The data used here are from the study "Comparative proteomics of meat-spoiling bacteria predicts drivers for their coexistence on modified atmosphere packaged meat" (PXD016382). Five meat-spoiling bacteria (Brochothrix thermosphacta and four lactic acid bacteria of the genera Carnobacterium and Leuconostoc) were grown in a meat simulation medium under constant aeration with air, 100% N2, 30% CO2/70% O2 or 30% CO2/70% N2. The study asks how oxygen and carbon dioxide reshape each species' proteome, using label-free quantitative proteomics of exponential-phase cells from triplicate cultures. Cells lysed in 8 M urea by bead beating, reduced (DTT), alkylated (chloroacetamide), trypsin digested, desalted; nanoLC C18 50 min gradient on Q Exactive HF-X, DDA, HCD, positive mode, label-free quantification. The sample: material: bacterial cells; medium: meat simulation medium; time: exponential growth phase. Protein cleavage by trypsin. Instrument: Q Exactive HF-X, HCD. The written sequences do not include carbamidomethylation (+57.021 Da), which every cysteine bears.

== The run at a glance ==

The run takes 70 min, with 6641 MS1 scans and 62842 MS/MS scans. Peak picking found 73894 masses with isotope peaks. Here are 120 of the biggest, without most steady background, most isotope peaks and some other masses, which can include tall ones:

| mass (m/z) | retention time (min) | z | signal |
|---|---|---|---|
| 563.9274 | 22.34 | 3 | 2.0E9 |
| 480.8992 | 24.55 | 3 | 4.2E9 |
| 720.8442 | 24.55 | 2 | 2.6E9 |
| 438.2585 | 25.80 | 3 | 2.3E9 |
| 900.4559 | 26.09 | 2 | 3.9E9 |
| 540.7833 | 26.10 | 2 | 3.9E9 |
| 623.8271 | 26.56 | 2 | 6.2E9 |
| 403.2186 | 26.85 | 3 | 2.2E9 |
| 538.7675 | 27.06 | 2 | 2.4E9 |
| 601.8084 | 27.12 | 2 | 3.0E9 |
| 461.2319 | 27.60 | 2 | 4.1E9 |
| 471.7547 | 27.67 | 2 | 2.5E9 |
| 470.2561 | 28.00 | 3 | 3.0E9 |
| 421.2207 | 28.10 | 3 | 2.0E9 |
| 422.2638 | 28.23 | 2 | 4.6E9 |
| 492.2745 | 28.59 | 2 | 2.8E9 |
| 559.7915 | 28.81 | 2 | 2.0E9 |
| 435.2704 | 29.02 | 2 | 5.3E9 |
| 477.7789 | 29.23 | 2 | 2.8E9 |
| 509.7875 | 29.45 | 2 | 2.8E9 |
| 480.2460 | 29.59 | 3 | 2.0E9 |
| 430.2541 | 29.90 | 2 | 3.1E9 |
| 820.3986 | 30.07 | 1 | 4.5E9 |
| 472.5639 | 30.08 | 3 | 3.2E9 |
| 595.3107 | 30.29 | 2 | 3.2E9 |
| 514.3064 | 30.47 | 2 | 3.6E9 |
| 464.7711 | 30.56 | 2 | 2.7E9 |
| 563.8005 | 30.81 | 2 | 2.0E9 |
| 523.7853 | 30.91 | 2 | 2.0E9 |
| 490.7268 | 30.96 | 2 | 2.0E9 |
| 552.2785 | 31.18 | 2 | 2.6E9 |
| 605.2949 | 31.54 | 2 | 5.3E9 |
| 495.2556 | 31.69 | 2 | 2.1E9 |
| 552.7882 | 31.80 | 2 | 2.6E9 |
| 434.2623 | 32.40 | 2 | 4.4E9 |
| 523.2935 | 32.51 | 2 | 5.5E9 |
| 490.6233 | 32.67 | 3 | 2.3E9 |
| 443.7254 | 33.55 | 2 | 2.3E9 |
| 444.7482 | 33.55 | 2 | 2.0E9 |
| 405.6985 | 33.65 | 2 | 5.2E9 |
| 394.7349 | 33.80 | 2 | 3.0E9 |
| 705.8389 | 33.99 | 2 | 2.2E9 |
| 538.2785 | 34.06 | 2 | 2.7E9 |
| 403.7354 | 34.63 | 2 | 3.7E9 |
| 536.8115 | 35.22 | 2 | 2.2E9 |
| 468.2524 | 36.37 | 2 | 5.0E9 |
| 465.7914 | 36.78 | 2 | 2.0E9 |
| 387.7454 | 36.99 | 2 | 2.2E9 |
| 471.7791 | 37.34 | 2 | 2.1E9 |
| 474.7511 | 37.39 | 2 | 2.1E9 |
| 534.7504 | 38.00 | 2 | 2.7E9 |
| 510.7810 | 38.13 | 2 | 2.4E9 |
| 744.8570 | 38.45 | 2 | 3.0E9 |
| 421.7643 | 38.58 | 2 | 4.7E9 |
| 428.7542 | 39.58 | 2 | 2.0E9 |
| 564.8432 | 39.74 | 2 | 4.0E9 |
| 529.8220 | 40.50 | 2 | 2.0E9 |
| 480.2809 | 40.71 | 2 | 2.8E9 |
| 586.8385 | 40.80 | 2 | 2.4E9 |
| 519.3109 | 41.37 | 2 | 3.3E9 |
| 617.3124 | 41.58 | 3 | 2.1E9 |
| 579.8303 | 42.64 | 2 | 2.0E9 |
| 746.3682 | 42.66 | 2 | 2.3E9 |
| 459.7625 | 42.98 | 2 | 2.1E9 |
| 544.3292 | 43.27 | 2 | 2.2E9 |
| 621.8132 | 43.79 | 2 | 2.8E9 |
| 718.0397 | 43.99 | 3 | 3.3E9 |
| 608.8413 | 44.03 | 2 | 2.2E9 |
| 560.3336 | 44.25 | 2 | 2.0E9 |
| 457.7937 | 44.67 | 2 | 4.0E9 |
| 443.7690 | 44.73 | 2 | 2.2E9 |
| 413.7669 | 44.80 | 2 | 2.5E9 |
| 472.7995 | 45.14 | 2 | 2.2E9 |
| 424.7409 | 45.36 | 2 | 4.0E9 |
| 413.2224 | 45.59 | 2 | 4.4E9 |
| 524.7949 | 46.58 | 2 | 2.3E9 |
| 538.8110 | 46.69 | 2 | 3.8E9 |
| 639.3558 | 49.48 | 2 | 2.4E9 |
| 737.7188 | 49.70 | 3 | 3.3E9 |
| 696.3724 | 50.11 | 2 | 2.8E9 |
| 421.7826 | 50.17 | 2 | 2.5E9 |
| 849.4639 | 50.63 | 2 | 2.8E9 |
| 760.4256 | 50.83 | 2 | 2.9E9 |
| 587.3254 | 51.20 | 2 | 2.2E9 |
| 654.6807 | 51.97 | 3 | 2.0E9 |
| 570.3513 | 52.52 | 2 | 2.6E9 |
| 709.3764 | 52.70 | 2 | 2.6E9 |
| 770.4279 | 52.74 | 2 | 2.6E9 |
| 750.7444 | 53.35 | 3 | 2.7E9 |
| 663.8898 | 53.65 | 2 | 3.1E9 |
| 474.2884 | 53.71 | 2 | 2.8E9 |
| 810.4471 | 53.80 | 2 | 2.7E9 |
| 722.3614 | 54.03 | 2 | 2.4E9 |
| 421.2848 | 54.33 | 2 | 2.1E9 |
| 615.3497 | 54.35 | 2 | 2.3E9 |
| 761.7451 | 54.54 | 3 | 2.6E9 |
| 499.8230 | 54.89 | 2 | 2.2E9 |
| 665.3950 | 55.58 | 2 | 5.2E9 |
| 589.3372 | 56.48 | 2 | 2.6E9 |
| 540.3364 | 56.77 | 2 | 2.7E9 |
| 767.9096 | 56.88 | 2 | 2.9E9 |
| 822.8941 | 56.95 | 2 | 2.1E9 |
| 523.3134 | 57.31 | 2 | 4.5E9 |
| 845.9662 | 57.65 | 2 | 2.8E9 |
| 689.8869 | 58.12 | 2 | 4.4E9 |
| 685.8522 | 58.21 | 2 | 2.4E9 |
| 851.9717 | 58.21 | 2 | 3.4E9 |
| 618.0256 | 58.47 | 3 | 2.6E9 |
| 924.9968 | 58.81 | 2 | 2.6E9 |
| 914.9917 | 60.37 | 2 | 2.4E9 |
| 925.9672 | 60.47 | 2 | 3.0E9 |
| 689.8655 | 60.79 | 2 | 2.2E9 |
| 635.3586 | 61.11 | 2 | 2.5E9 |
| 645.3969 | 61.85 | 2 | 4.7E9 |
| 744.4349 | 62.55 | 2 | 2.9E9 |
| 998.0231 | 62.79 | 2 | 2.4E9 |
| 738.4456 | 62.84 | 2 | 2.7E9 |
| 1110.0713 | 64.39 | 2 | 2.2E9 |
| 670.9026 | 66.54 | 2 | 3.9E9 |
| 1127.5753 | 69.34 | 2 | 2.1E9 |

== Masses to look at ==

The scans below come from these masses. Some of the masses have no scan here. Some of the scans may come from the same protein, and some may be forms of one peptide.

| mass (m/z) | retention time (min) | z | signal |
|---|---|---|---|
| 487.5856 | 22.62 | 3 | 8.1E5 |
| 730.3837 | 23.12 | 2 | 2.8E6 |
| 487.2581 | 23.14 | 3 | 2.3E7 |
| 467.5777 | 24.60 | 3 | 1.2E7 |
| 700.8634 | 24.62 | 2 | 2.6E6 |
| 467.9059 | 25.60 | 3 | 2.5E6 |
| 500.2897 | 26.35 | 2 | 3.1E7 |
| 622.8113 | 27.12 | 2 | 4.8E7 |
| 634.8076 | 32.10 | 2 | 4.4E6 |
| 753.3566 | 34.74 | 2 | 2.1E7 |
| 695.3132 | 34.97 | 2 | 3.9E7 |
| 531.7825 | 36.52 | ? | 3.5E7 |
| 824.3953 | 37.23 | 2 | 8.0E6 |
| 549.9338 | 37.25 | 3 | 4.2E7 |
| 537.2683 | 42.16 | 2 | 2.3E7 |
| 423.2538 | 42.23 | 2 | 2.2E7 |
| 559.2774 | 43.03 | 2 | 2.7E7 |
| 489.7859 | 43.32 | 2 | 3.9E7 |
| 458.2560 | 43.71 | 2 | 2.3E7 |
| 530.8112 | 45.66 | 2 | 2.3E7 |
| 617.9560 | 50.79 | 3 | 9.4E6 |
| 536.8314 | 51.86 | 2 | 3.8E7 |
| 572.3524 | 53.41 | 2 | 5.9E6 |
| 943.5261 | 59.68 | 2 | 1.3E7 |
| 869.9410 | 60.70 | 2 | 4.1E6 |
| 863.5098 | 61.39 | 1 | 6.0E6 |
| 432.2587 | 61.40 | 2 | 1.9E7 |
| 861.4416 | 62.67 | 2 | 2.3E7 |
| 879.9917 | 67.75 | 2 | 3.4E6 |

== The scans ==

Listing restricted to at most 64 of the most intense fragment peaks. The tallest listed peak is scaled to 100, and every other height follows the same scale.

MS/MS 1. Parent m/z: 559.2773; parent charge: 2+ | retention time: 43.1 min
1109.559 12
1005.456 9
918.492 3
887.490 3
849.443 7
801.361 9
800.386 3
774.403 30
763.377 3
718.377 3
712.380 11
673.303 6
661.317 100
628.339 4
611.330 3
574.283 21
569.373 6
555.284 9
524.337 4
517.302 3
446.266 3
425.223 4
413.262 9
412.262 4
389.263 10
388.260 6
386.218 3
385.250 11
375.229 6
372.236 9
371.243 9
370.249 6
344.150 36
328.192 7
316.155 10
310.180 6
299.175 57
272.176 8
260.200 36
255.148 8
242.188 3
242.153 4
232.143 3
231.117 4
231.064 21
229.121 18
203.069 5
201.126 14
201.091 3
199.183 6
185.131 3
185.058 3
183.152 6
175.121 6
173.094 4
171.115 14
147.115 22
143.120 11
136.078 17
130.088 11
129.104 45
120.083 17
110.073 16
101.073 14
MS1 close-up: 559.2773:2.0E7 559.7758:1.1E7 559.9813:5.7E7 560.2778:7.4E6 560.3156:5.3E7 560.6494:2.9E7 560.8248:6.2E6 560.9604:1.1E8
Proposed sequence: DDLISGMNPR
Match probability: 99%
Could also be: none close
Peaks accounted for: 175.121 is y1, 203.069 is a2, 231.064 is b2, 255.148 is y2-NH3, 272.176 is y2, 316.155 is a3, 344.150 is b3, 386.218 is y3, 574.283 is y5, 661.317 is y6, 774.403 is y7, 887.490 is y8
Another precursor seems to contribute: KVEVLPYHTMGLYK, 3+, precursor 559.98. Ions: 147.115 is y1, 310.180 is y2, 569.373 is b5, 611.330 is y5, 712.380 is y6, 849.443 is y7, 1109.559 is y9

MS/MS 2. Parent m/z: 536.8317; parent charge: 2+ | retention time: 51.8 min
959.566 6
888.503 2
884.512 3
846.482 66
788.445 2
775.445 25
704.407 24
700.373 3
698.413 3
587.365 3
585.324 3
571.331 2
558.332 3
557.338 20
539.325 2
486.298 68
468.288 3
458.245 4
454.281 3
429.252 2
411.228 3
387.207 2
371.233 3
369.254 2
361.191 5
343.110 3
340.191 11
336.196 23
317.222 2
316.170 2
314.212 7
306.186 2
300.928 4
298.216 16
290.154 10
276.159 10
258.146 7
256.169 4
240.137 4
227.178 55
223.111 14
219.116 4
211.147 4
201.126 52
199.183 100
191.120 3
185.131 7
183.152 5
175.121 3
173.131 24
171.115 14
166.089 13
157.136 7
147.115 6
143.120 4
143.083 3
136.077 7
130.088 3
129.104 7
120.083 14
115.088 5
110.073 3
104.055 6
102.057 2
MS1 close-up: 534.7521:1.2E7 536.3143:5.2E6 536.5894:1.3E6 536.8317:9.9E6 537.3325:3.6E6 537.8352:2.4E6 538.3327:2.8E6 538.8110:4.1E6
Proposed sequence: LLAAFAPIEK
Match probability: 99%
Could also be: none close
Peaks accounted for: 102.057 is Imm-E, 115.088 is internal AA-CO, 120.083 is Imm-F, 129.104 is y1-H2O, 130.088 is y1-NH3, 143.083 is internal AA, 147.115 is y1, 157.136 is internal LA-CO, 183.152 is internal PI-CO, 185.131 is internal LA, 191.120 is internal AF-CO, 199.183 is a2, 211.147 is internal PI, 219.116 is internal AF, 227.178 is b2, 256.169 is internal LAA, 258.146 is y2-H2O, 276.159 is y2, 290.154 is internal AAF, 298.216 is b3, 316.170 is internal FAP, 340.191 is internal PIE, 361.191 is internal AAFA, 369.254 is b4, 371.233 is y3-H2O, 387.207 is internal AFAP, 411.228 is internal APIE, 429.252 is internal FAPI, 468.288 is y4-H2O, 486.298 is y4, 539.325 is y5-H2O, 557.338 is y5, 587.365 is b6, 704.407 is y6, 775.445 is y7, 846.482 is y8, 959.566 is y9

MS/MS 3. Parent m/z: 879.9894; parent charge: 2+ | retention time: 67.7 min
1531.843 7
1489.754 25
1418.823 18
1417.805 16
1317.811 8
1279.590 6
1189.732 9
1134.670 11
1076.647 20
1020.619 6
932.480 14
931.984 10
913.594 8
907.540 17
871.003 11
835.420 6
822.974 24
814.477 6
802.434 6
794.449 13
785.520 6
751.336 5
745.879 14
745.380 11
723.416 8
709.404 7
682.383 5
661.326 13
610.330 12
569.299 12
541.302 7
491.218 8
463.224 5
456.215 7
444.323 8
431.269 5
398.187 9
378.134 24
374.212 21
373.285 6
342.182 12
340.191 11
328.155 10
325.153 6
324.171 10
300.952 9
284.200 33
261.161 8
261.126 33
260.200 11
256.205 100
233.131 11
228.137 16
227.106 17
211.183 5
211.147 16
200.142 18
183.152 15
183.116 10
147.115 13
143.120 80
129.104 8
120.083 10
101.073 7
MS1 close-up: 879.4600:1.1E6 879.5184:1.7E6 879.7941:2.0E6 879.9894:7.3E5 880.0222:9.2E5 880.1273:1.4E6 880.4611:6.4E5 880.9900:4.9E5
Proposed sequence: QVNPWNILAITFTNK
Match probability: 99%
Could also be: none close
Peaks accounted for: 101.073 is a1, 120.083 is Imm-F, 129.104 is y1-H2O, 147.115 is y1, 200.142 is a2, 228.137 is b2, 261.161 is y2, 324.171 is b3-H2O, 325.153 is b3-NH3, 342.182 is b3, 398.187 is internal NPW, 610.330 is y5, 709.404 is y12++, 723.416 is y6, 794.449 is y7, 835.420 is b7-NH3, 907.540 is y8, 1020.619 is y9, 1134.670 is y10, 1417.805 is y12, 1531.843 is y13
Another precursor seems to contribute: LPETGALYQLEVALLK, 2+, precursor 879.52. Ions: 211.147 is b2, 260.200 is y2, 340.191 is b3, 373.285 is y3, 444.323 is y4, 569.299 is b6, 682.383 is b7, 785.520 is y7, 1076.647 is y9, 1189.732 is y10

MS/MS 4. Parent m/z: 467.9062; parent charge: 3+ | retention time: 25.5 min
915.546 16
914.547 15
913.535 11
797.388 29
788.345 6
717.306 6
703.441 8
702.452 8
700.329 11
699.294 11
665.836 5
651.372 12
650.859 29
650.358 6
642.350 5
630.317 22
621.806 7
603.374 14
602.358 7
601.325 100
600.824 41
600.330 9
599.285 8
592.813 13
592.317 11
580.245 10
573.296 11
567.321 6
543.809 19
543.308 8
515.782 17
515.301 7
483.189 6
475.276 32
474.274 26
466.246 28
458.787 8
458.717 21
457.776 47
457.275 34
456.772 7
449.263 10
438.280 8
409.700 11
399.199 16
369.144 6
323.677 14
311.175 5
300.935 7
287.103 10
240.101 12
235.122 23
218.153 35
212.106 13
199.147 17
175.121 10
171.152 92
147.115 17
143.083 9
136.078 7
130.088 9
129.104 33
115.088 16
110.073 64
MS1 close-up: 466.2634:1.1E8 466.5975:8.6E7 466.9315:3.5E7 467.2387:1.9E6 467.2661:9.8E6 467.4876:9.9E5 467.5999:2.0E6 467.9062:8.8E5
Proposed sequence: AANDVIGN(+0.98)NSNRR
Match probability: 80%
Could also be: AANDVIGNN(+0.98)SNRR (confidence 5%)
Positional isomers that this scan does not fully resolve.
Peaks accounted for (top candidate): 115.088 is a2, 143.083 is b2, 175.121 is y1, 240.101 is b3-NH3, 323.677 is y5++, 409.700 is y7++, 466.246 is y8++, 515.782 is y9++, 573.296 is y10++, 621.806 is y11-NH3++, 630.317 is y11++, 665.836 is y12++

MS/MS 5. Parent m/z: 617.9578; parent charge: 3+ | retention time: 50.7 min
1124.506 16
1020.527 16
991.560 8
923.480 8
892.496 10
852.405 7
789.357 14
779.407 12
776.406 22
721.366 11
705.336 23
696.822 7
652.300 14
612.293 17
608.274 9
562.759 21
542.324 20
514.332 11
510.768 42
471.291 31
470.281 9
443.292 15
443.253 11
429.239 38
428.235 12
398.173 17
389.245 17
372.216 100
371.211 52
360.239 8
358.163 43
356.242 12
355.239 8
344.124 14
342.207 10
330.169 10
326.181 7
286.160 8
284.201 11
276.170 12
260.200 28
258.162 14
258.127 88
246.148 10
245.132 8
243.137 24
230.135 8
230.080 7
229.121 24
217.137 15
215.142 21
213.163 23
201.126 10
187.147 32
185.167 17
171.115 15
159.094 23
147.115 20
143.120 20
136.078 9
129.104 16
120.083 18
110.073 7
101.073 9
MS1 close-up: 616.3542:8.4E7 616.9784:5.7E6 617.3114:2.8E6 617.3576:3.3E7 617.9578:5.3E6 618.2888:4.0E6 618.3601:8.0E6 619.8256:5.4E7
Proposed sequence: GGNDVWVSTFHSMCVR
Match probability: 90%
Could also be: none close
Peaks accounted for: 110.073 is Imm-H, 120.083 is Imm-F, 159.094 is Imm-W, 344.124 is b4, 562.759 is y9++, 612.293 is y10++, 652.300 is y5, 696.822 is y11-NH3++, 705.336 is y11++, 789.357 is y6, 1124.506 is y9
Another precursor seems to contribute: LEVIMATESLK, 2+, precursor 617.35. Ions: 147.115 is y1, 243.137 is b2, 260.200 is y2, 342.207 is b3, 779.407 is y7, 892.496 is y8, 991.560 is y9

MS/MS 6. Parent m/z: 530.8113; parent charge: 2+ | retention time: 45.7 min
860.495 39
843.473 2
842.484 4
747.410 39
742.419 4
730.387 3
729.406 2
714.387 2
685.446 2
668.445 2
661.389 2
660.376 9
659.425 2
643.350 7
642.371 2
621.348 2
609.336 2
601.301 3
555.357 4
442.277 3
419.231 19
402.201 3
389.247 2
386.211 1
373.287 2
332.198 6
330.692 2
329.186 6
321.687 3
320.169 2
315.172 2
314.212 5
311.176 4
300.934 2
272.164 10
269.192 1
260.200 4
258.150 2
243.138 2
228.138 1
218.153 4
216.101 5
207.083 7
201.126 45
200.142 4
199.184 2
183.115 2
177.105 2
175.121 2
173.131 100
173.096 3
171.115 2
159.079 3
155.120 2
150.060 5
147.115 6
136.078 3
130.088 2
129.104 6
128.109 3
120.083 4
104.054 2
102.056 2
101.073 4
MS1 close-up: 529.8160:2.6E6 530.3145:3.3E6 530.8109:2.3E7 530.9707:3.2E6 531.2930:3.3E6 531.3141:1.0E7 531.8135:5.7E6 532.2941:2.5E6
Proposed sequence: SILSQISNAK
Match probability: 99%
Could also be: none close
Peaks accounted for: 101.073 is Imm-Q, 129.104 is y1-H2O, 130.088 is y1-NH3, 147.115 is y1, 173.131 is a2, 183.115 is b2-H2O, 201.126 is b2, 216.101 is internal SQ, 218.153 is y2, 258.150 is y5-NH3++, 311.176 is internal LSQ-H2O, 314.212 is b3, 315.172 is y3-NH3, 321.687 is y6-H2O++, 329.186 is internal LSQ, 330.692 is y6++, 332.198 is y3, 386.211 is internal ISNA, 402.201 is y4-NH3, 419.231 is y4, 642.371 is y6-H2O, 643.350 is y6-NH3, 660.376 is y6, 729.406 is y7-H2O, 730.387 is y7-NH3, 747.410 is y7, 842.484 is y8-H2O, 843.473 is b8, 860.495 is y8
Another precursor seems to contribute: KAIEILANEGYLEK, 3+, precursor 530.97. Ions: 200.142 is b2, 389.247 is y3, 555.357 is b5, 609.336 is y5, 668.445 is b6

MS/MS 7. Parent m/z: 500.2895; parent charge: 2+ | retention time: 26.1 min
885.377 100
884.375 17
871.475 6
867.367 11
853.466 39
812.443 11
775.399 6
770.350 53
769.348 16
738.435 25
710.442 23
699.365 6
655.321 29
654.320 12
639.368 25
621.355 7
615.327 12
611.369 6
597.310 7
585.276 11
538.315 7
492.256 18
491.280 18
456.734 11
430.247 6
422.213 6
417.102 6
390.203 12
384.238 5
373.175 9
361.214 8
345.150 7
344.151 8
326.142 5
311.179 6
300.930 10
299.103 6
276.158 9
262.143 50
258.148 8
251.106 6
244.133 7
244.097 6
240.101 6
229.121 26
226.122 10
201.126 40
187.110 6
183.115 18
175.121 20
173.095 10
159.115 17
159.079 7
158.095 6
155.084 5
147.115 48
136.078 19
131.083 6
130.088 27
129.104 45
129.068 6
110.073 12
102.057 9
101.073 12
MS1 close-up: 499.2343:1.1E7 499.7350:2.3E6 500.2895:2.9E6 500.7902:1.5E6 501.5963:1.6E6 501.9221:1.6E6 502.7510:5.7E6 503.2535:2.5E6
Proposed sequence: RGIGPGTVDK
Match probability: 99%
Could also be: none close
Peaks accounted for: 129.104 is y1-H2O, 130.088 is y1-NH3, 147.115 is y1, 244.133 is y2-H2O, 258.148 is internal GTV, 262.143 is y2, 311.179 is b7-H2O++, 361.214 is y3, 373.175 is internal GTVD, 384.238 is b4, 491.280 is prec-H2O++, 538.315 is b6, 611.369 is a7, 621.355 is b7-H2O, 639.368 is b7, 710.442 is a8, 738.435 is b8, 853.466 is b9
Another precursor seems to contribute: IDDYTNEK, 2+, precursor 499.23. Ions: 229.121 is b2, 276.158 is y2, 344.151 is b3, 390.203 is y3, 654.320 is y5, 769.348 is y6, 884.375 is y7

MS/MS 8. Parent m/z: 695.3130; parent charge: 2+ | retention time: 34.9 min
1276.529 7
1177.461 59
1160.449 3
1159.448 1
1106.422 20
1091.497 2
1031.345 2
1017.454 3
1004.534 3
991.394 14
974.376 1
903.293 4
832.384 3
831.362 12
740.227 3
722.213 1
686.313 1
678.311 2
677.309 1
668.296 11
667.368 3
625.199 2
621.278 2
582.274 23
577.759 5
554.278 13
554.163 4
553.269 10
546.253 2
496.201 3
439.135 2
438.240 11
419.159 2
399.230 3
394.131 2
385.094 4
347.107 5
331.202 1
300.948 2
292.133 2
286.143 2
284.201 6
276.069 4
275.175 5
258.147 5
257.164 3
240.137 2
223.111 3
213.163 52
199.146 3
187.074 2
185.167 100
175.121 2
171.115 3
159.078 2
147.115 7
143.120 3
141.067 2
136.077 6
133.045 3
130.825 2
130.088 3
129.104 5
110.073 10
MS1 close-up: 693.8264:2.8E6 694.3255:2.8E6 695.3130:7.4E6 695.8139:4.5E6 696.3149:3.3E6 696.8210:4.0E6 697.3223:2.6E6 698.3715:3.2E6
Proposed sequence: IVADCYDDYQK
Match probability: 99%
Could also be: none close
Peaks accounted for: 129.104 is y1-H2O, 130.088 is y1-NH3, 133.045 is Imm-C(cam), 136.077 is Imm-Y, 143.120 is internal VA-CO, 147.115 is y1, 159.078 is internal AD-CO, 171.115 is internal VA, 185.167 is a2, 187.074 is internal AD, 213.163 is b2, 257.164 is y2-H2O, 258.147 is y2-NH3, 275.175 is y2, 276.069 is internal DC, 284.201 is b3, 286.143 is internal VAD, 292.133 is internal YQ, 347.107 is internal ADC, 394.131 is internal YDD, 399.230 is b4, 438.240 is y3, 439.135 is internal DCY, 496.201 is y7++, 553.269 is y4, 554.163 is internal DCYD, 668.296 is y5, 686.313 is prec-H2O++, 831.362 is y6, 974.376 is y7-NH3, 991.394 is y7, 1106.422 is y8, 1159.448 is y9-H2O, 1177.461 is y9, 1276.529 is y10

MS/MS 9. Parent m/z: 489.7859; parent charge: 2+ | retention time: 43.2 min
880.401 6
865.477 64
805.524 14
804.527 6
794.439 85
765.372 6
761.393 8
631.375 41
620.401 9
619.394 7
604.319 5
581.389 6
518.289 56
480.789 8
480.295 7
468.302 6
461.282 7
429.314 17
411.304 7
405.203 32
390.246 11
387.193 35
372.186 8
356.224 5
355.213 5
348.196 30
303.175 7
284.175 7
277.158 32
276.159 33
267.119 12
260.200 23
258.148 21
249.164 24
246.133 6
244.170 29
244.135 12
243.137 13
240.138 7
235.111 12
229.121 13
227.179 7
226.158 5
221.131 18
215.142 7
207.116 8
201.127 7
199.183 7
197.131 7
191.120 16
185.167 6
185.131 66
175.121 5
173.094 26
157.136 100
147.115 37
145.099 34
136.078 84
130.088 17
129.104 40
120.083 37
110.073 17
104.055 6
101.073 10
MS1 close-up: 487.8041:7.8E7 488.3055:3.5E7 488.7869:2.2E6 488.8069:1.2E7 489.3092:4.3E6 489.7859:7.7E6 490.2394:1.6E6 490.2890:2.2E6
Proposed sequence: IAYLIEEK
Match probability: 99%
Could also be: none close
Peaks accounted for: 129.104 is y1-H2O, 130.088 is y1-NH3, 136.078 is Imm-Y, 147.115 is y1, 157.136 is a2, 185.131 is b2, 199.183 is internal LI-CO, 207.116 is internal AY-CO, 215.142 is internal IE-CO, 227.179 is internal LI, 235.111 is internal AY, 243.137 is internal IE, 249.164 is internal YL-CO, 258.148 is y2-H2O, 276.159 is y2, 277.158 is internal YL, 348.196 is b3, 356.224 is internal LIE, 387.193 is y3-H2O, 390.246 is internal YLI, 405.203 is y3, 461.282 is b4, 518.289 is y4, 631.375 is y5, 794.439 is y6, 865.477 is y7

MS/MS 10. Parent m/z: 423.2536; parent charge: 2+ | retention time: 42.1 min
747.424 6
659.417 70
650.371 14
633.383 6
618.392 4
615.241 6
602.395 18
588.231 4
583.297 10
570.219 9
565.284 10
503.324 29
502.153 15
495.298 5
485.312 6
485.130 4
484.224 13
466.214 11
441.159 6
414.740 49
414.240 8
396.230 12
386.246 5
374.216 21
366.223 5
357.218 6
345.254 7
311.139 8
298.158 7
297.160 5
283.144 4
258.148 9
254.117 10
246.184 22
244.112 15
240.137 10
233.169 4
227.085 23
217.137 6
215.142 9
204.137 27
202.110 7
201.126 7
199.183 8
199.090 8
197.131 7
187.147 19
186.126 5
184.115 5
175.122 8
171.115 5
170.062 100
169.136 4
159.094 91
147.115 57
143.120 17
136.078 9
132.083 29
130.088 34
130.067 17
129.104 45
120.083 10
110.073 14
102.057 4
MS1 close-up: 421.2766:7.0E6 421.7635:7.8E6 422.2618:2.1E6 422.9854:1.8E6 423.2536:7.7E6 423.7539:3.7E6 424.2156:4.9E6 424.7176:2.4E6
Proposed sequence: WGVGTVVK
Match probability: 99%
Could also be: none close
Peaks accounted for: 129.104 is y1-H2O, 130.088 is y1-NH3, 147.115 is y1, 159.094 is Imm-W, 201.126 is internal TV, 215.142 is y4-NH3++, 240.137 is internal VGT-H2O, 244.112 is b2, 246.184 is y2, 258.148 is internal VGT, 345.254 is y3, 357.218 is internal VGTV, 414.740 is prec-NH3++, 485.312 is y5-H2O, 503.324 is y5, 602.395 is y6, 659.417 is y7

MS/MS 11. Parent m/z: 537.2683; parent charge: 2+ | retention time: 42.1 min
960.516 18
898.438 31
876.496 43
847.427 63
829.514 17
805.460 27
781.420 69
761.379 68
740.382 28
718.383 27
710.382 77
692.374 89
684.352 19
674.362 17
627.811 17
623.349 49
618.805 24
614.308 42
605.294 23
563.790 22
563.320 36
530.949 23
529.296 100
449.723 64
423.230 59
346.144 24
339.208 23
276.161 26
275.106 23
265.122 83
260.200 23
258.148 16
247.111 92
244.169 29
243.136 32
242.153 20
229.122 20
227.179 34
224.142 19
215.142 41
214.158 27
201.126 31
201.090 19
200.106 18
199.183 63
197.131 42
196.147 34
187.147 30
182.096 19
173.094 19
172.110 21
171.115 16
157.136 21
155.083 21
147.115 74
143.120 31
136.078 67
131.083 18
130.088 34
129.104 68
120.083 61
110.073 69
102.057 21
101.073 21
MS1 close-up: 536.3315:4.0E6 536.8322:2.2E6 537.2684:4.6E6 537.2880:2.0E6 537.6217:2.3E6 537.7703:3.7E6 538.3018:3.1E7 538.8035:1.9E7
Proposed sequence: EYASSIFEK
Match probability: 99%
Could also be: none close
Peaks accounted for: 102.057 is a1, 120.083 is Imm-F, 129.104 is y1-H2O, 130.088 is y1-NH3, 136.078 is Imm-Y, 147.115 is y1, 258.148 is y2-H2O, 265.122 is a2, 275.106 is b2-H2O, 276.161 is y2, 346.144 is b3-H2O, 423.230 is y3, 623.349 is y5, 692.374 is y6-H2O, 710.382 is y6, 781.420 is y7

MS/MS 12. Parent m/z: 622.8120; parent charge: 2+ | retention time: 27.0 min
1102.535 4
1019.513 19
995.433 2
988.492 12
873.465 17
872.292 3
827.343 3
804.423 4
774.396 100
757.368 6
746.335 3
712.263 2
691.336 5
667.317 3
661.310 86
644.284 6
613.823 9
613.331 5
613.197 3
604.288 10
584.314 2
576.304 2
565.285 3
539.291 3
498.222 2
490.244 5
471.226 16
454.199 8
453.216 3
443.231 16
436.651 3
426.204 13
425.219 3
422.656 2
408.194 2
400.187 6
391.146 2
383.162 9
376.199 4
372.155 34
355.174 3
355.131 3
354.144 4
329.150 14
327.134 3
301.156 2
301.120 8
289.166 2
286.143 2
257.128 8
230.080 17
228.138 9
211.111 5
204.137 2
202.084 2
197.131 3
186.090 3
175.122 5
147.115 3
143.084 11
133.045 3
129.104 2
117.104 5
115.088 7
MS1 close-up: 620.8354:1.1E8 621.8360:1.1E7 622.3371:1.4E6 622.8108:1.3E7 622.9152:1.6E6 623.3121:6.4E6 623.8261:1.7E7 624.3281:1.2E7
Proposed sequence: AANDVIGNNSNR
Match probability: 99%
Could also be: none close
Peaks accounted for: 115.088 is a2, 143.084 is b2, 175.122 is y1, 186.090 is internal AN, 202.084 is internal NS, 230.080 is internal ND, 257.128 is b3, 289.166 is y2, 301.120 is internal AND, 329.150 is internal NDV, 354.144 is b4-H2O, 355.131 is b4-NH3, 372.155 is b4, 376.199 is y3, 400.187 is internal ANDV, 443.231 is a5, 453.216 is b5-H2O, 454.199 is b5-NH3, 471.226 is b5, 490.244 is y4, 584.314 is b6, 604.288 is y5, 644.284 is y6-NH3, 661.310 is y6, 757.368 is y7-NH3, 774.396 is y7, 873.465 is y8, 988.492 is y9, 1102.535 is y10

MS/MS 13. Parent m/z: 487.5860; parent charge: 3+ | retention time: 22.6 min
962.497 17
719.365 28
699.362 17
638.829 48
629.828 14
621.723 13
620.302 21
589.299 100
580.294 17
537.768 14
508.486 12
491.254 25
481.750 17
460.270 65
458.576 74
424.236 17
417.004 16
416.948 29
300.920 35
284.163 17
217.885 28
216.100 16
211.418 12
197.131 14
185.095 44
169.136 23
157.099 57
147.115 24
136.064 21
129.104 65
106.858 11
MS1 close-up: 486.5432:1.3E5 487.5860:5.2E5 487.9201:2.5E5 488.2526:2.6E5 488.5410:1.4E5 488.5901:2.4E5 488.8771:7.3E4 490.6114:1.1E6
Proposed sequence: SPVSQN(+0.98)KVESGAEK
Match probability: 99%
Could also be: none close
Peaks accounted for: 129.104 is y1-H2O, 147.115 is y1, 157.099 is a2, 169.136 is internal PV-CO, 185.095 is b2, 197.131 is internal PV, 216.100 is internal SQ, 284.163 is b3, 424.236 is y8++, 458.576 is y13+++, 481.750 is y9++, 491.254 is y5, 580.294 is y11-H2O++, 589.299 is y11++, 620.302 is y6, 629.828 is y12-H2O++, 638.829 is y12++, 719.365 is y7, 962.497 is y9

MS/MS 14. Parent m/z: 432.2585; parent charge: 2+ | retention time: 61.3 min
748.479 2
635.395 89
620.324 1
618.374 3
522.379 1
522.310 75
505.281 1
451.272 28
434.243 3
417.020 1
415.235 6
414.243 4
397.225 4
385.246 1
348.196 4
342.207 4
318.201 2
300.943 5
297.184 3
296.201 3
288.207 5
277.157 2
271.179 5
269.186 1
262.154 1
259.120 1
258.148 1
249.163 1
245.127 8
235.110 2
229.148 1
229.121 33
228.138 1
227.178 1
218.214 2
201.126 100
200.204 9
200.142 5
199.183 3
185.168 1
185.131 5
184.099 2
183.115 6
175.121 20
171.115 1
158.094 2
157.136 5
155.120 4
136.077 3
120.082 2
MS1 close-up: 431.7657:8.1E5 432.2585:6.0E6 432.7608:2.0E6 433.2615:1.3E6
Proposed sequence: DILAYLR
Match probability: 99%
Could also be: none close
Peaks accounted for: 136.077 is Imm-Y, 157.136 is internal LA-CO, 158.094 is y1-NH3, 175.121 is y1, 185.131 is internal LA, 199.183 is internal IL-CO, 201.126 is a2, 227.178 is internal IL, 229.121 is b2, 235.110 is internal AY, 249.163 is internal YL-CO, 271.179 is y2-NH3, 277.157 is internal YL, 288.207 is y2, 318.201 is y5++, 342.207 is b3, 348.196 is internal LAY, 434.243 is y3-NH3, 451.272 is y3, 505.281 is y4-NH3, 522.310 is y4, 618.374 is y5-NH3, 635.395 is y5, 748.479 is y6

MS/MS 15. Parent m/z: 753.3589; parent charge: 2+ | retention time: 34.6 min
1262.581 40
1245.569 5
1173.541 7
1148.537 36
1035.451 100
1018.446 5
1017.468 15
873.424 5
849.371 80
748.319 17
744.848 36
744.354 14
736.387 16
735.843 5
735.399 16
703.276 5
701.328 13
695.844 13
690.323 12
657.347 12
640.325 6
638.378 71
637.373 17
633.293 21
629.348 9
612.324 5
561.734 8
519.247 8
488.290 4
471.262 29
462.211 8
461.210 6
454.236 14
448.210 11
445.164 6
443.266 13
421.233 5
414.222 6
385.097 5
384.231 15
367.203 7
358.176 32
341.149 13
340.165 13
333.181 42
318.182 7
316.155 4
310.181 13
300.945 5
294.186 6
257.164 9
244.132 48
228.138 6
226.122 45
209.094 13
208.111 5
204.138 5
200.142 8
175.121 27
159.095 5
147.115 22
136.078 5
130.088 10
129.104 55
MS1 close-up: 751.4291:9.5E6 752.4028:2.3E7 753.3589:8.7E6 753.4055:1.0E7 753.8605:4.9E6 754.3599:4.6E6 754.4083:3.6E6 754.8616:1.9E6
Proposed sequence: DKNLWTDNADGEK
Match probability: 99%
Could also be: none close
Peaks accounted for: 129.104 is y1-H2O, 130.088 is y1-NH3, 147.115 is y1, 159.095 is Imm-W, 200.142 is internal NL-CO, 226.122 is b2-H2O, 228.138 is internal NL, 244.132 is b2, 316.155 is y3-NH3, 333.181 is y3, 340.165 is b3-H2O, 341.149 is b3-NH3, 358.176 is b3, 414.222 is internal NLW, 443.266 is a4, 448.210 is y4, 454.236 is b4-NH3, 471.262 is b4, 519.247 is y5, 629.348 is a5, 633.293 is y6, 657.347 is b5, 695.844 is y12++, 744.354 is prec-H2O++, 744.848 is prec-NH3++, 748.319 is y7, 849.371 is y8, 873.424 is b7, 1035.451 is y9, 1148.537 is y10, 1173.541 is b10, 1262.581 is y11

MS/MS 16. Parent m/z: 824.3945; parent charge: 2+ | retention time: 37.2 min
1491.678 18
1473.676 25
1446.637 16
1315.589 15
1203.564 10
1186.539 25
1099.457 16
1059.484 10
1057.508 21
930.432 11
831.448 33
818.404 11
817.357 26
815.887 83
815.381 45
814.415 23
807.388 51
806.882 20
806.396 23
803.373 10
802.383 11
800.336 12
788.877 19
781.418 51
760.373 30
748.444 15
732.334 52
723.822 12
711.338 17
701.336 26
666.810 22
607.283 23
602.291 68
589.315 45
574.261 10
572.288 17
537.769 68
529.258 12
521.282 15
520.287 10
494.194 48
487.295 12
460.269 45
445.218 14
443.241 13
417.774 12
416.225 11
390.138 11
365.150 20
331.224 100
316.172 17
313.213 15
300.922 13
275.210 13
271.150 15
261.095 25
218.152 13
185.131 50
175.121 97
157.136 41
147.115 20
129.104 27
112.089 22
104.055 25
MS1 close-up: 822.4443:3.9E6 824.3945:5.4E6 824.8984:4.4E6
Proposed sequence: ALMEENELEEERR
Match probability: 99%
Could also be: none close
Peaks accounted for: 104.055 is Imm-M, 112.089 is Imm-R-NH3, 157.136 is a2, 175.121 is y1, 185.131 is b2, 261.095 is internal ME, 313.213 is y2-H2O, 316.172 is b3, 331.224 is y2, 390.138 is internal MEE, 416.225 is y6++, 443.241 is y3-NH3, 445.218 is b4, 460.269 is y3, 529.258 is y8-NH3++, 537.769 is y8++, 572.288 is y4-NH3, 574.261 is b5, 589.315 is y4, 602.291 is y9++, 666.810 is y10++, 701.336 is y5-NH3, 723.822 is y11-NH3++, 732.334 is y11++, 788.877 is y12++, 814.415 is y6-NH3, 815.381 is prec-H2O++, 815.887 is prec-NH3++, 817.357 is b7, 831.448 is y6, 930.432 is b8, 1057.508 is y8-NH3, 1059.484 is b9, 1186.539 is y9-NH3, 1203.564 is y9, 1315.589 is y10-NH3, 1446.637 is y11-NH3, 1473.676 is b12

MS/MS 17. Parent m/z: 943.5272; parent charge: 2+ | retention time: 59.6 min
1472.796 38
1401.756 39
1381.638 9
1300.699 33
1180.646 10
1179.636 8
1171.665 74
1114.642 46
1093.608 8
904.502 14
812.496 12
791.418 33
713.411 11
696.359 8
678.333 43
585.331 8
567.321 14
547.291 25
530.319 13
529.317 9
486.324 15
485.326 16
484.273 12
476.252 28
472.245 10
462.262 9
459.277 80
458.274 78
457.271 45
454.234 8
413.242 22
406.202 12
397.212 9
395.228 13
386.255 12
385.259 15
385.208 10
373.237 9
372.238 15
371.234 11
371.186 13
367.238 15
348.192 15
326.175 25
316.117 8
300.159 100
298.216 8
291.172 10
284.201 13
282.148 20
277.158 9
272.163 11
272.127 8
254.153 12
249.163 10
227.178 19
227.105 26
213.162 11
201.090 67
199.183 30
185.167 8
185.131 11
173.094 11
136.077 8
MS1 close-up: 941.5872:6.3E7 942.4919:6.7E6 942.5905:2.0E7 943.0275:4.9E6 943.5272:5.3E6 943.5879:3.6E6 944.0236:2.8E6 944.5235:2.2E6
Proposed sequence: EAVIATEGPLLIMAGAGSGK selected as M+1
Match probability: 99%
Could also be: none close
Peaks accounted for: 173.094 is a2, 185.131 is internal IA, 185.167 is internal VI-CO, 199.183 is internal LL-CO, 201.090 is b2, 213.162 is internal VI, 227.178 is internal LL, 272.163 is a3, 282.148 is b3-H2O, 284.201 is internal AVI, 291.172 is y3, 300.159 is b3, 348.192 is y4, 397.212 is internal EGPL, 413.242 is b4, 476.252 is y6, 547.291 is y7, 567.321 is b6-H2O, 585.331 is b6, 678.333 is y8, 696.359 is b7-H2O, 791.418 is y9, 904.502 is y10, 1114.642 is y12, 1171.665 is y13, 1300.699 is y14, 1401.756 is y15, 1472.796 is y16

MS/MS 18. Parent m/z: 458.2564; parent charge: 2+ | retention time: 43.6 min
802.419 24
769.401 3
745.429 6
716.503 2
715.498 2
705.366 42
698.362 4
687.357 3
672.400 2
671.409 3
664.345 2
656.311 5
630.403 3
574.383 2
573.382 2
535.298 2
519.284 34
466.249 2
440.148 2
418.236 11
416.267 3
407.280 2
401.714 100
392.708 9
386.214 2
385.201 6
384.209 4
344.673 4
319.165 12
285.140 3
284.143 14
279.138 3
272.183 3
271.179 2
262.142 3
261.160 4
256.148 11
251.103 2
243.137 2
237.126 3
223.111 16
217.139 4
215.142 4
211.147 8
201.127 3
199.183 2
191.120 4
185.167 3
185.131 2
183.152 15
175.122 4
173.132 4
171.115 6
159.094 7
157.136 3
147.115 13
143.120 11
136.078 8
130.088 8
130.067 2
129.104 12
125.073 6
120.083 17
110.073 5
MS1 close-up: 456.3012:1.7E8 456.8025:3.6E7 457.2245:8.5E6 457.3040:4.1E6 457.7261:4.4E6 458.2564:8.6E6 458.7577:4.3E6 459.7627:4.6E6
Proposed sequence: LPWTVGDK
Match probability: 99%
Could also be: none close
Peaks accounted for: 129.104 is y1-H2O, 130.088 is y1-NH3, 147.115 is y1, 159.094 is Imm-W, 173.132 is internal TV-CO, 183.152 is a2, 201.127 is internal TV, 211.147 is b2, 256.148 is internal PW-CO, 262.142 is y2, 284.143 is internal PW, 319.165 is y3, 344.673 is y6-NH3++, 392.708 is y7-H2O++, 401.714 is y7++, 418.236 is y4, 519.284 is y5, 656.311 is internal PWTVGD, 687.357 is y6-H2O, 705.366 is y6, 769.401 is b7, 802.419 is y7

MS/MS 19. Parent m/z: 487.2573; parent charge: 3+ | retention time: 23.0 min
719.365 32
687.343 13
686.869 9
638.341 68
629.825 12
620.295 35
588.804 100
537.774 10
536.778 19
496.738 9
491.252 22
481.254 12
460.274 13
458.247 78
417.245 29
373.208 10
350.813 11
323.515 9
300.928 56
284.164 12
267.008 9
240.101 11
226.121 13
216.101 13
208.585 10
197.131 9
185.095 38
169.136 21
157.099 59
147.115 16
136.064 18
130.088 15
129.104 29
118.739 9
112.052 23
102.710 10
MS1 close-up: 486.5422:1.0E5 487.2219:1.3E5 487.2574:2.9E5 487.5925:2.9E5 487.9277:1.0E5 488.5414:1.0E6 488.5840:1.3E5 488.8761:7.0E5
Compared with scan 13, the neutral mass is about 0.99 Da lighter. The peaks in common include scan 13's b2, b3, y1, y5, y6 and y7. Moved by the same mass, divided by the ion's charge: scan 13's y9++ to 481.254, y11++ to 588.804, y12++ to 638.341, y13+++ to 458.247.
Proposed sequence: SPVSQNKVESGAEK
Match probability: 99%
Could also be: none close
Peaks accounted for: 129.104 is y1-H2O, 130.088 is y1-NH3, 147.115 is y1, 157.099 is a2, 169.136 is internal PV-CO, 185.095 is b2, 197.131 is internal PV, 216.101 is internal SQ, 284.164 is b3, 458.247 is y13+++, 481.254 is y9++, 491.252 is y5, 536.778 is y10-NH3++, 588.804 is y11++, 620.295 is y6, 629.825 is y12-NH3++, 638.341 is y12++, 686.869 is y13++, 719.365 is y7

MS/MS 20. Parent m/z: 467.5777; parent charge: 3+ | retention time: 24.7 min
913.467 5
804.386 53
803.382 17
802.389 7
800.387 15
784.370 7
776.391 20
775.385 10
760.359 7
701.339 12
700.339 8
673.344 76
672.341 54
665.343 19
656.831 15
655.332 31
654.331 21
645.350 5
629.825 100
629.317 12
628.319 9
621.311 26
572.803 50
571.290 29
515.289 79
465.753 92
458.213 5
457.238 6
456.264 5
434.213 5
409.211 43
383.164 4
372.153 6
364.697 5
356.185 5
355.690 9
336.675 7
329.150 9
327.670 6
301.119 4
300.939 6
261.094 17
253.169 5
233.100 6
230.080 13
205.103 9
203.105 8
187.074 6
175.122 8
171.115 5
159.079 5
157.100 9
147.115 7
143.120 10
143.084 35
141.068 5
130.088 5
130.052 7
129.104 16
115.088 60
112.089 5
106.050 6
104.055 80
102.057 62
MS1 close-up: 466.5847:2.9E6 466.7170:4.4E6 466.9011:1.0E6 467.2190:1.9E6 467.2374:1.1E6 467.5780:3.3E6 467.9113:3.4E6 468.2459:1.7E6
Relative to scan 12, this peptide measures about 156.10 Da heavier. The peaks in common include that scan's b2, b4 and y1.
Proposed sequence: AANDVIGNNSNRR
Match probability: 99%
Could also be: none close
Peaks accounted for: 112.089 is Imm-R-NH3, 115.088 is a2, 143.084 is b2, 143.120 is internal IG-CO, 171.115 is internal IG, 175.122 is y1, 230.080 is internal ND, 301.119 is internal AND, 329.150 is internal NDV, 372.153 is b4, 409.211 is y7++, 457.238 is y8-NH3++, 465.753 is y8++, 515.289 is y9++, 572.803 is y10++, 621.311 is y11-NH3++, 629.317 is y5-NH3, 629.825 is y11++, 656.831 is y12-NH3++, 665.343 is y12++, 800.387 is y7-NH3, 913.467 is y8-NH3

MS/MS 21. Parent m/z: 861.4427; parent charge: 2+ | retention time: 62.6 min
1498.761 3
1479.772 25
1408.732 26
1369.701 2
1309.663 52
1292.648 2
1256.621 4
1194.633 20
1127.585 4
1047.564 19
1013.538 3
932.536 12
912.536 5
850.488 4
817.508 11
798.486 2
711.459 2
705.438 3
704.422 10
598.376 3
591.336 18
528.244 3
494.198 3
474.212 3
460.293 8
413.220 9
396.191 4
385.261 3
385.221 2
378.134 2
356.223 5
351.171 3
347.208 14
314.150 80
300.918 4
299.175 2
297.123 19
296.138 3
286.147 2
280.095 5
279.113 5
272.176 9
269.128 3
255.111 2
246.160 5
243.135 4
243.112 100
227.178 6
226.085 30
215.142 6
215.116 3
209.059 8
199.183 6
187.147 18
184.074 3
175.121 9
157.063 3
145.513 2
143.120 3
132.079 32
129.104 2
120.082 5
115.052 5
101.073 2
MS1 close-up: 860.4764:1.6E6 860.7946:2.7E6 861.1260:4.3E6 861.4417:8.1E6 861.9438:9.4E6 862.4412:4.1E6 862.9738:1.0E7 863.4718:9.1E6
Proposed sequence: NQAVDFDDLIMLTAR
Match probability: 99%
Could also be: none close
Peaks accounted for: 101.073 is Imm-Q, 120.082 is Imm-F, 175.121 is y1, 187.147 is internal LT-CO, 199.183 is internal LI-CO, 215.116 is a2, 215.142 is internal LT, 226.085 is b2-NH3, 227.178 is internal LI, 243.112 is b2, 246.160 is y2, 296.138 is b3-H2O, 297.123 is b3-NH3, 299.175 is internal QAV, 314.150 is b3, 347.208 is y3, 378.134 is internal DFD, 385.221 is a4, 396.191 is b4-NH3, 413.220 is b4, 460.293 is y4, 528.244 is b5, 591.336 is y5, 704.422 is y6, 817.508 is y7, 932.536 is y8, 1047.564 is y9, 1194.633 is y10, 1309.663 is y11, 1408.732 is y12, 1479.772 is y13

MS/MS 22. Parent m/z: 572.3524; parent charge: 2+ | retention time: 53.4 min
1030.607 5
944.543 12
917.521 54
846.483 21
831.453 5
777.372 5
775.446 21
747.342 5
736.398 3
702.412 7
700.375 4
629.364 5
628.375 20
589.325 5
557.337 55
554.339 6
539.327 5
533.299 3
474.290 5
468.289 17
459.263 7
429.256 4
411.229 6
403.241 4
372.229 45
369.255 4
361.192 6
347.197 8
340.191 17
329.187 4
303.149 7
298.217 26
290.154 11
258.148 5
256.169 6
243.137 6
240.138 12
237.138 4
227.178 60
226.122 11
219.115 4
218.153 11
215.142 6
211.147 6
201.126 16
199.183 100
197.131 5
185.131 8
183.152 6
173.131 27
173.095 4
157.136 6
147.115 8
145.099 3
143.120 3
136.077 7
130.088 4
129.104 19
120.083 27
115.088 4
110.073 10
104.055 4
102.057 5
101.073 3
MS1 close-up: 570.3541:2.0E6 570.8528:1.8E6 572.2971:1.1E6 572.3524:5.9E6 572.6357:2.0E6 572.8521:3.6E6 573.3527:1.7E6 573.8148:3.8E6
Compared with scan 2, this peptide measures about 71.04 Da heavier. Shared peaks include that scan's b2, b3 and b4. Moved by the same mass: scan 2's y1 to 218.153 (y2 here), y2 to 347.197 (y3 here), y4 to 557.337 (y5 here), y5 to 628.375 (y6 here), y6 to 775.446 (y7 here).
Proposed sequence: LLAAFAPIEKA
Match probability: 99%
Could also be: none close
Peaks accounted for: 102.057 is Imm-E, 120.083 is Imm-F, 157.136 is internal LA-CO, 183.152 is internal PI-CO, 185.131 is internal LA, 199.183 is a2, 201.126 is y2-NH3, 211.147 is internal PI, 215.142 is internal IE-CO, 218.153 is y2, 219.115 is internal AF, 227.178 is b2, 240.138 is internal EK-H2O, 243.137 is internal IE, 256.169 is internal LAA, 258.148 is internal EK, 290.154 is internal AAF, 298.217 is b3, 329.187 is y3-H2O, 340.191 is internal PIE, 347.197 is y3, 361.192 is internal AAFA, 369.255 is b4, 403.241 is internal LAAF, 411.229 is internal APIE, 429.256 is internal FAPI, 459.263 is y9++, 468.289 is internal PIEK, 539.327 is y5-H2O, 557.337 is y5, 628.375 is y6, 775.446 is y7, 846.483 is y8, 917.521 is y9, 1030.607 is y10

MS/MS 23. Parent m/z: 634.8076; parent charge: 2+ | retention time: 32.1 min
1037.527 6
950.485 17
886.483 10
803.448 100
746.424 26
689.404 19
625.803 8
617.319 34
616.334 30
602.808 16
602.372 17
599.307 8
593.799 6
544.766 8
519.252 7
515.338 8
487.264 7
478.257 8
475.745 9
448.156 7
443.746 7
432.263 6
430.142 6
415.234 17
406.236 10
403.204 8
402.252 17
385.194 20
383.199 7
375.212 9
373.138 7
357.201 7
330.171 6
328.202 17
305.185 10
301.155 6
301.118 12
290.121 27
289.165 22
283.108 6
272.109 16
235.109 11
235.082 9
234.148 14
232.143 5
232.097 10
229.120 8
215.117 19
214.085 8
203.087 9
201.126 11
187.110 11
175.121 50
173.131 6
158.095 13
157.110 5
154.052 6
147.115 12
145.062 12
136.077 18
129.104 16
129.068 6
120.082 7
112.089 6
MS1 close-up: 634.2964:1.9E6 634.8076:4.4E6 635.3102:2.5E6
Proposed sequence: SGSSM(+15.99)GGSSLLNR
Match probability: 99%
Could also be: none close
Peaks accounted for: 112.089 is Imm-R-NH3, 145.062 is b2, 157.110 is y1-H2O, 158.095 is y1-NH3, 173.131 is internal SL-CO, 175.121 is y1, 201.126 is internal SL, 214.085 is b3-H2O, 232.097 is b3, 289.165 is y2, 301.118 is b4-H2O, 402.252 is y3, 443.746 is y9-CH4SO++, 448.156 is b5-H2O, 475.745 is y9++, 515.338 is y4, 602.372 is y5, 602.808 is prec-CH4SO++, 625.803 is prec-H2O++, 689.404 is y6, 746.424 is y7, 803.448 is y8, 886.483 is y9-CH4SO, 950.485 is y9, 1037.527 is y10

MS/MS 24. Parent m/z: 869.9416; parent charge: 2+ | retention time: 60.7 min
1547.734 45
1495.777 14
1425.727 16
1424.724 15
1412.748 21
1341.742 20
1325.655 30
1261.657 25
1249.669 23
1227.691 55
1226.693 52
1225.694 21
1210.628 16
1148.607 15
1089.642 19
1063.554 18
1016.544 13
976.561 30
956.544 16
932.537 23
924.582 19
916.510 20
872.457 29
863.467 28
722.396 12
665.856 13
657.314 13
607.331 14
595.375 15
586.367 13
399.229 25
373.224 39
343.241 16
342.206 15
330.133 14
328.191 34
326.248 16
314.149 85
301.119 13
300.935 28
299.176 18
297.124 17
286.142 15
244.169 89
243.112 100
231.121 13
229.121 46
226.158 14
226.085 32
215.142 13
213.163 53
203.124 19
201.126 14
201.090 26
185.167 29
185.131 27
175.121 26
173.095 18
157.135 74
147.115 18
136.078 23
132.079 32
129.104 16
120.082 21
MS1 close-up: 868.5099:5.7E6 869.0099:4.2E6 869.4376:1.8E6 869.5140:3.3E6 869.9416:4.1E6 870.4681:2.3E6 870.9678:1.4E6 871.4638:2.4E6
Proposed sequence: NQAVDFDDLIM(+15.99)LTAR selected as M+1
Match probability: 99%
Could also be: none close
Peaks accounted for: 120.082 is Imm-F, 175.121 is y1, 226.085 is b2-NH3, 243.112 is b2, 286.142 is internal AVD, 297.124 is b3-NH3, 299.176 is internal QAV, 314.149 is b3, 342.206 is internal DLI, 607.331 is y5, 1063.554 is y9, 1210.628 is y10, 1261.657 is y11-CH4SO, 1325.655 is y11, 1424.724 is y12, 1425.727 is y12 13C

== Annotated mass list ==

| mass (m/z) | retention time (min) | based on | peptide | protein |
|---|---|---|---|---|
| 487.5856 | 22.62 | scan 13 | SPVSQN(+0.98)KVESGAEK | pcrA |
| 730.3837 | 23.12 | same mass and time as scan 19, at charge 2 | SPVSQNKVESGAEK | pcrA |
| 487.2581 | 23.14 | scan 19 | SPVSQNKVESGAEK | pcrA |
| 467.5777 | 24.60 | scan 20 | AANDVIGNNSNRR | pcrA |
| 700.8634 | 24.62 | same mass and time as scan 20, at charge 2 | AANDVIGNNSNRR | pcrA |
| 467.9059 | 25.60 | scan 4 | AANDVIGN(+0.98)NSNRR (site uncertain) | pcrA |
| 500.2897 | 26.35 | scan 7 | RGIGPGTVDK | pcrA |
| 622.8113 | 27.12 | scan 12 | AANDVIGNNSNR | pcrA |
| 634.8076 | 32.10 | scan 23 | SGSSM(+15.99)GGSSLLNR | pcrA |
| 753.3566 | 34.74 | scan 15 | DKNLWTDNADGEK | pcrA |
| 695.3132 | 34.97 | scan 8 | IVADCYDDYQK | pcrA |
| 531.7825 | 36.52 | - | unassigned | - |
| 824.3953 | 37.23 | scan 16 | ALMEENELEEERR | pcrA |
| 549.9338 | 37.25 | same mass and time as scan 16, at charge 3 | ALMEENELEEERR | pcrA |
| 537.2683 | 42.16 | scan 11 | EYASSIFEK | pcrA |
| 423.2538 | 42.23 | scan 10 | WGVGTVVK | pcrA |
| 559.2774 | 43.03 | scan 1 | DDLISGMNPR | pcrA |
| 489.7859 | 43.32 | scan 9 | IAYLIEEK | pcrA |
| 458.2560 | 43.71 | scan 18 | LPWTVGDK | pcrA |
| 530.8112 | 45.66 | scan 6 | SILSQISNAK | pcrA |
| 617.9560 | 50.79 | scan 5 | GGNDVWVSTFHSMCVR | pcrA |
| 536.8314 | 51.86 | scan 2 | LLAAFAPIEK | pcrA |
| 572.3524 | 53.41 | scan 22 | LLAAFAPIEKA | pcrA |
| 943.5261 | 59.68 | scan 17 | EAVIATEGPLLIMAGAGSGK selected as M+1 | pcrA |
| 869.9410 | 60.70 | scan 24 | NQAVDFDDLIM(+15.99)LTAR selected as M+1 | pcrA |
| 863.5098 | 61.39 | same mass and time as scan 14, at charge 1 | DILAYLR | pcrA |
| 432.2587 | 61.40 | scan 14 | DILAYLR | pcrA |
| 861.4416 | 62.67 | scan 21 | NQAVDFDDLIMLTAR | pcrA |
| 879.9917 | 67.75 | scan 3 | QVNPWNILAITFTNK | pcrA |

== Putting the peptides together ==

- Scans 1, 2, 3, 4, 5, 6, 7, 8, 9, 10, 11, 12, 13, 14, 15, 16, 17, 18, 19, 20, 21, 22, 23 and 24: 21 peptides of ATP-dependent DNA helicase (pcrA, A0AAW9K382). These scans cover residues 5-14, 17-36, 44-66, 82-97, 142-151, 162-181, 186-200, 294-319, 393-399, 419-428, 586-598, 657-669, 682-703, 709-716 and 738-748 of its 748 residues.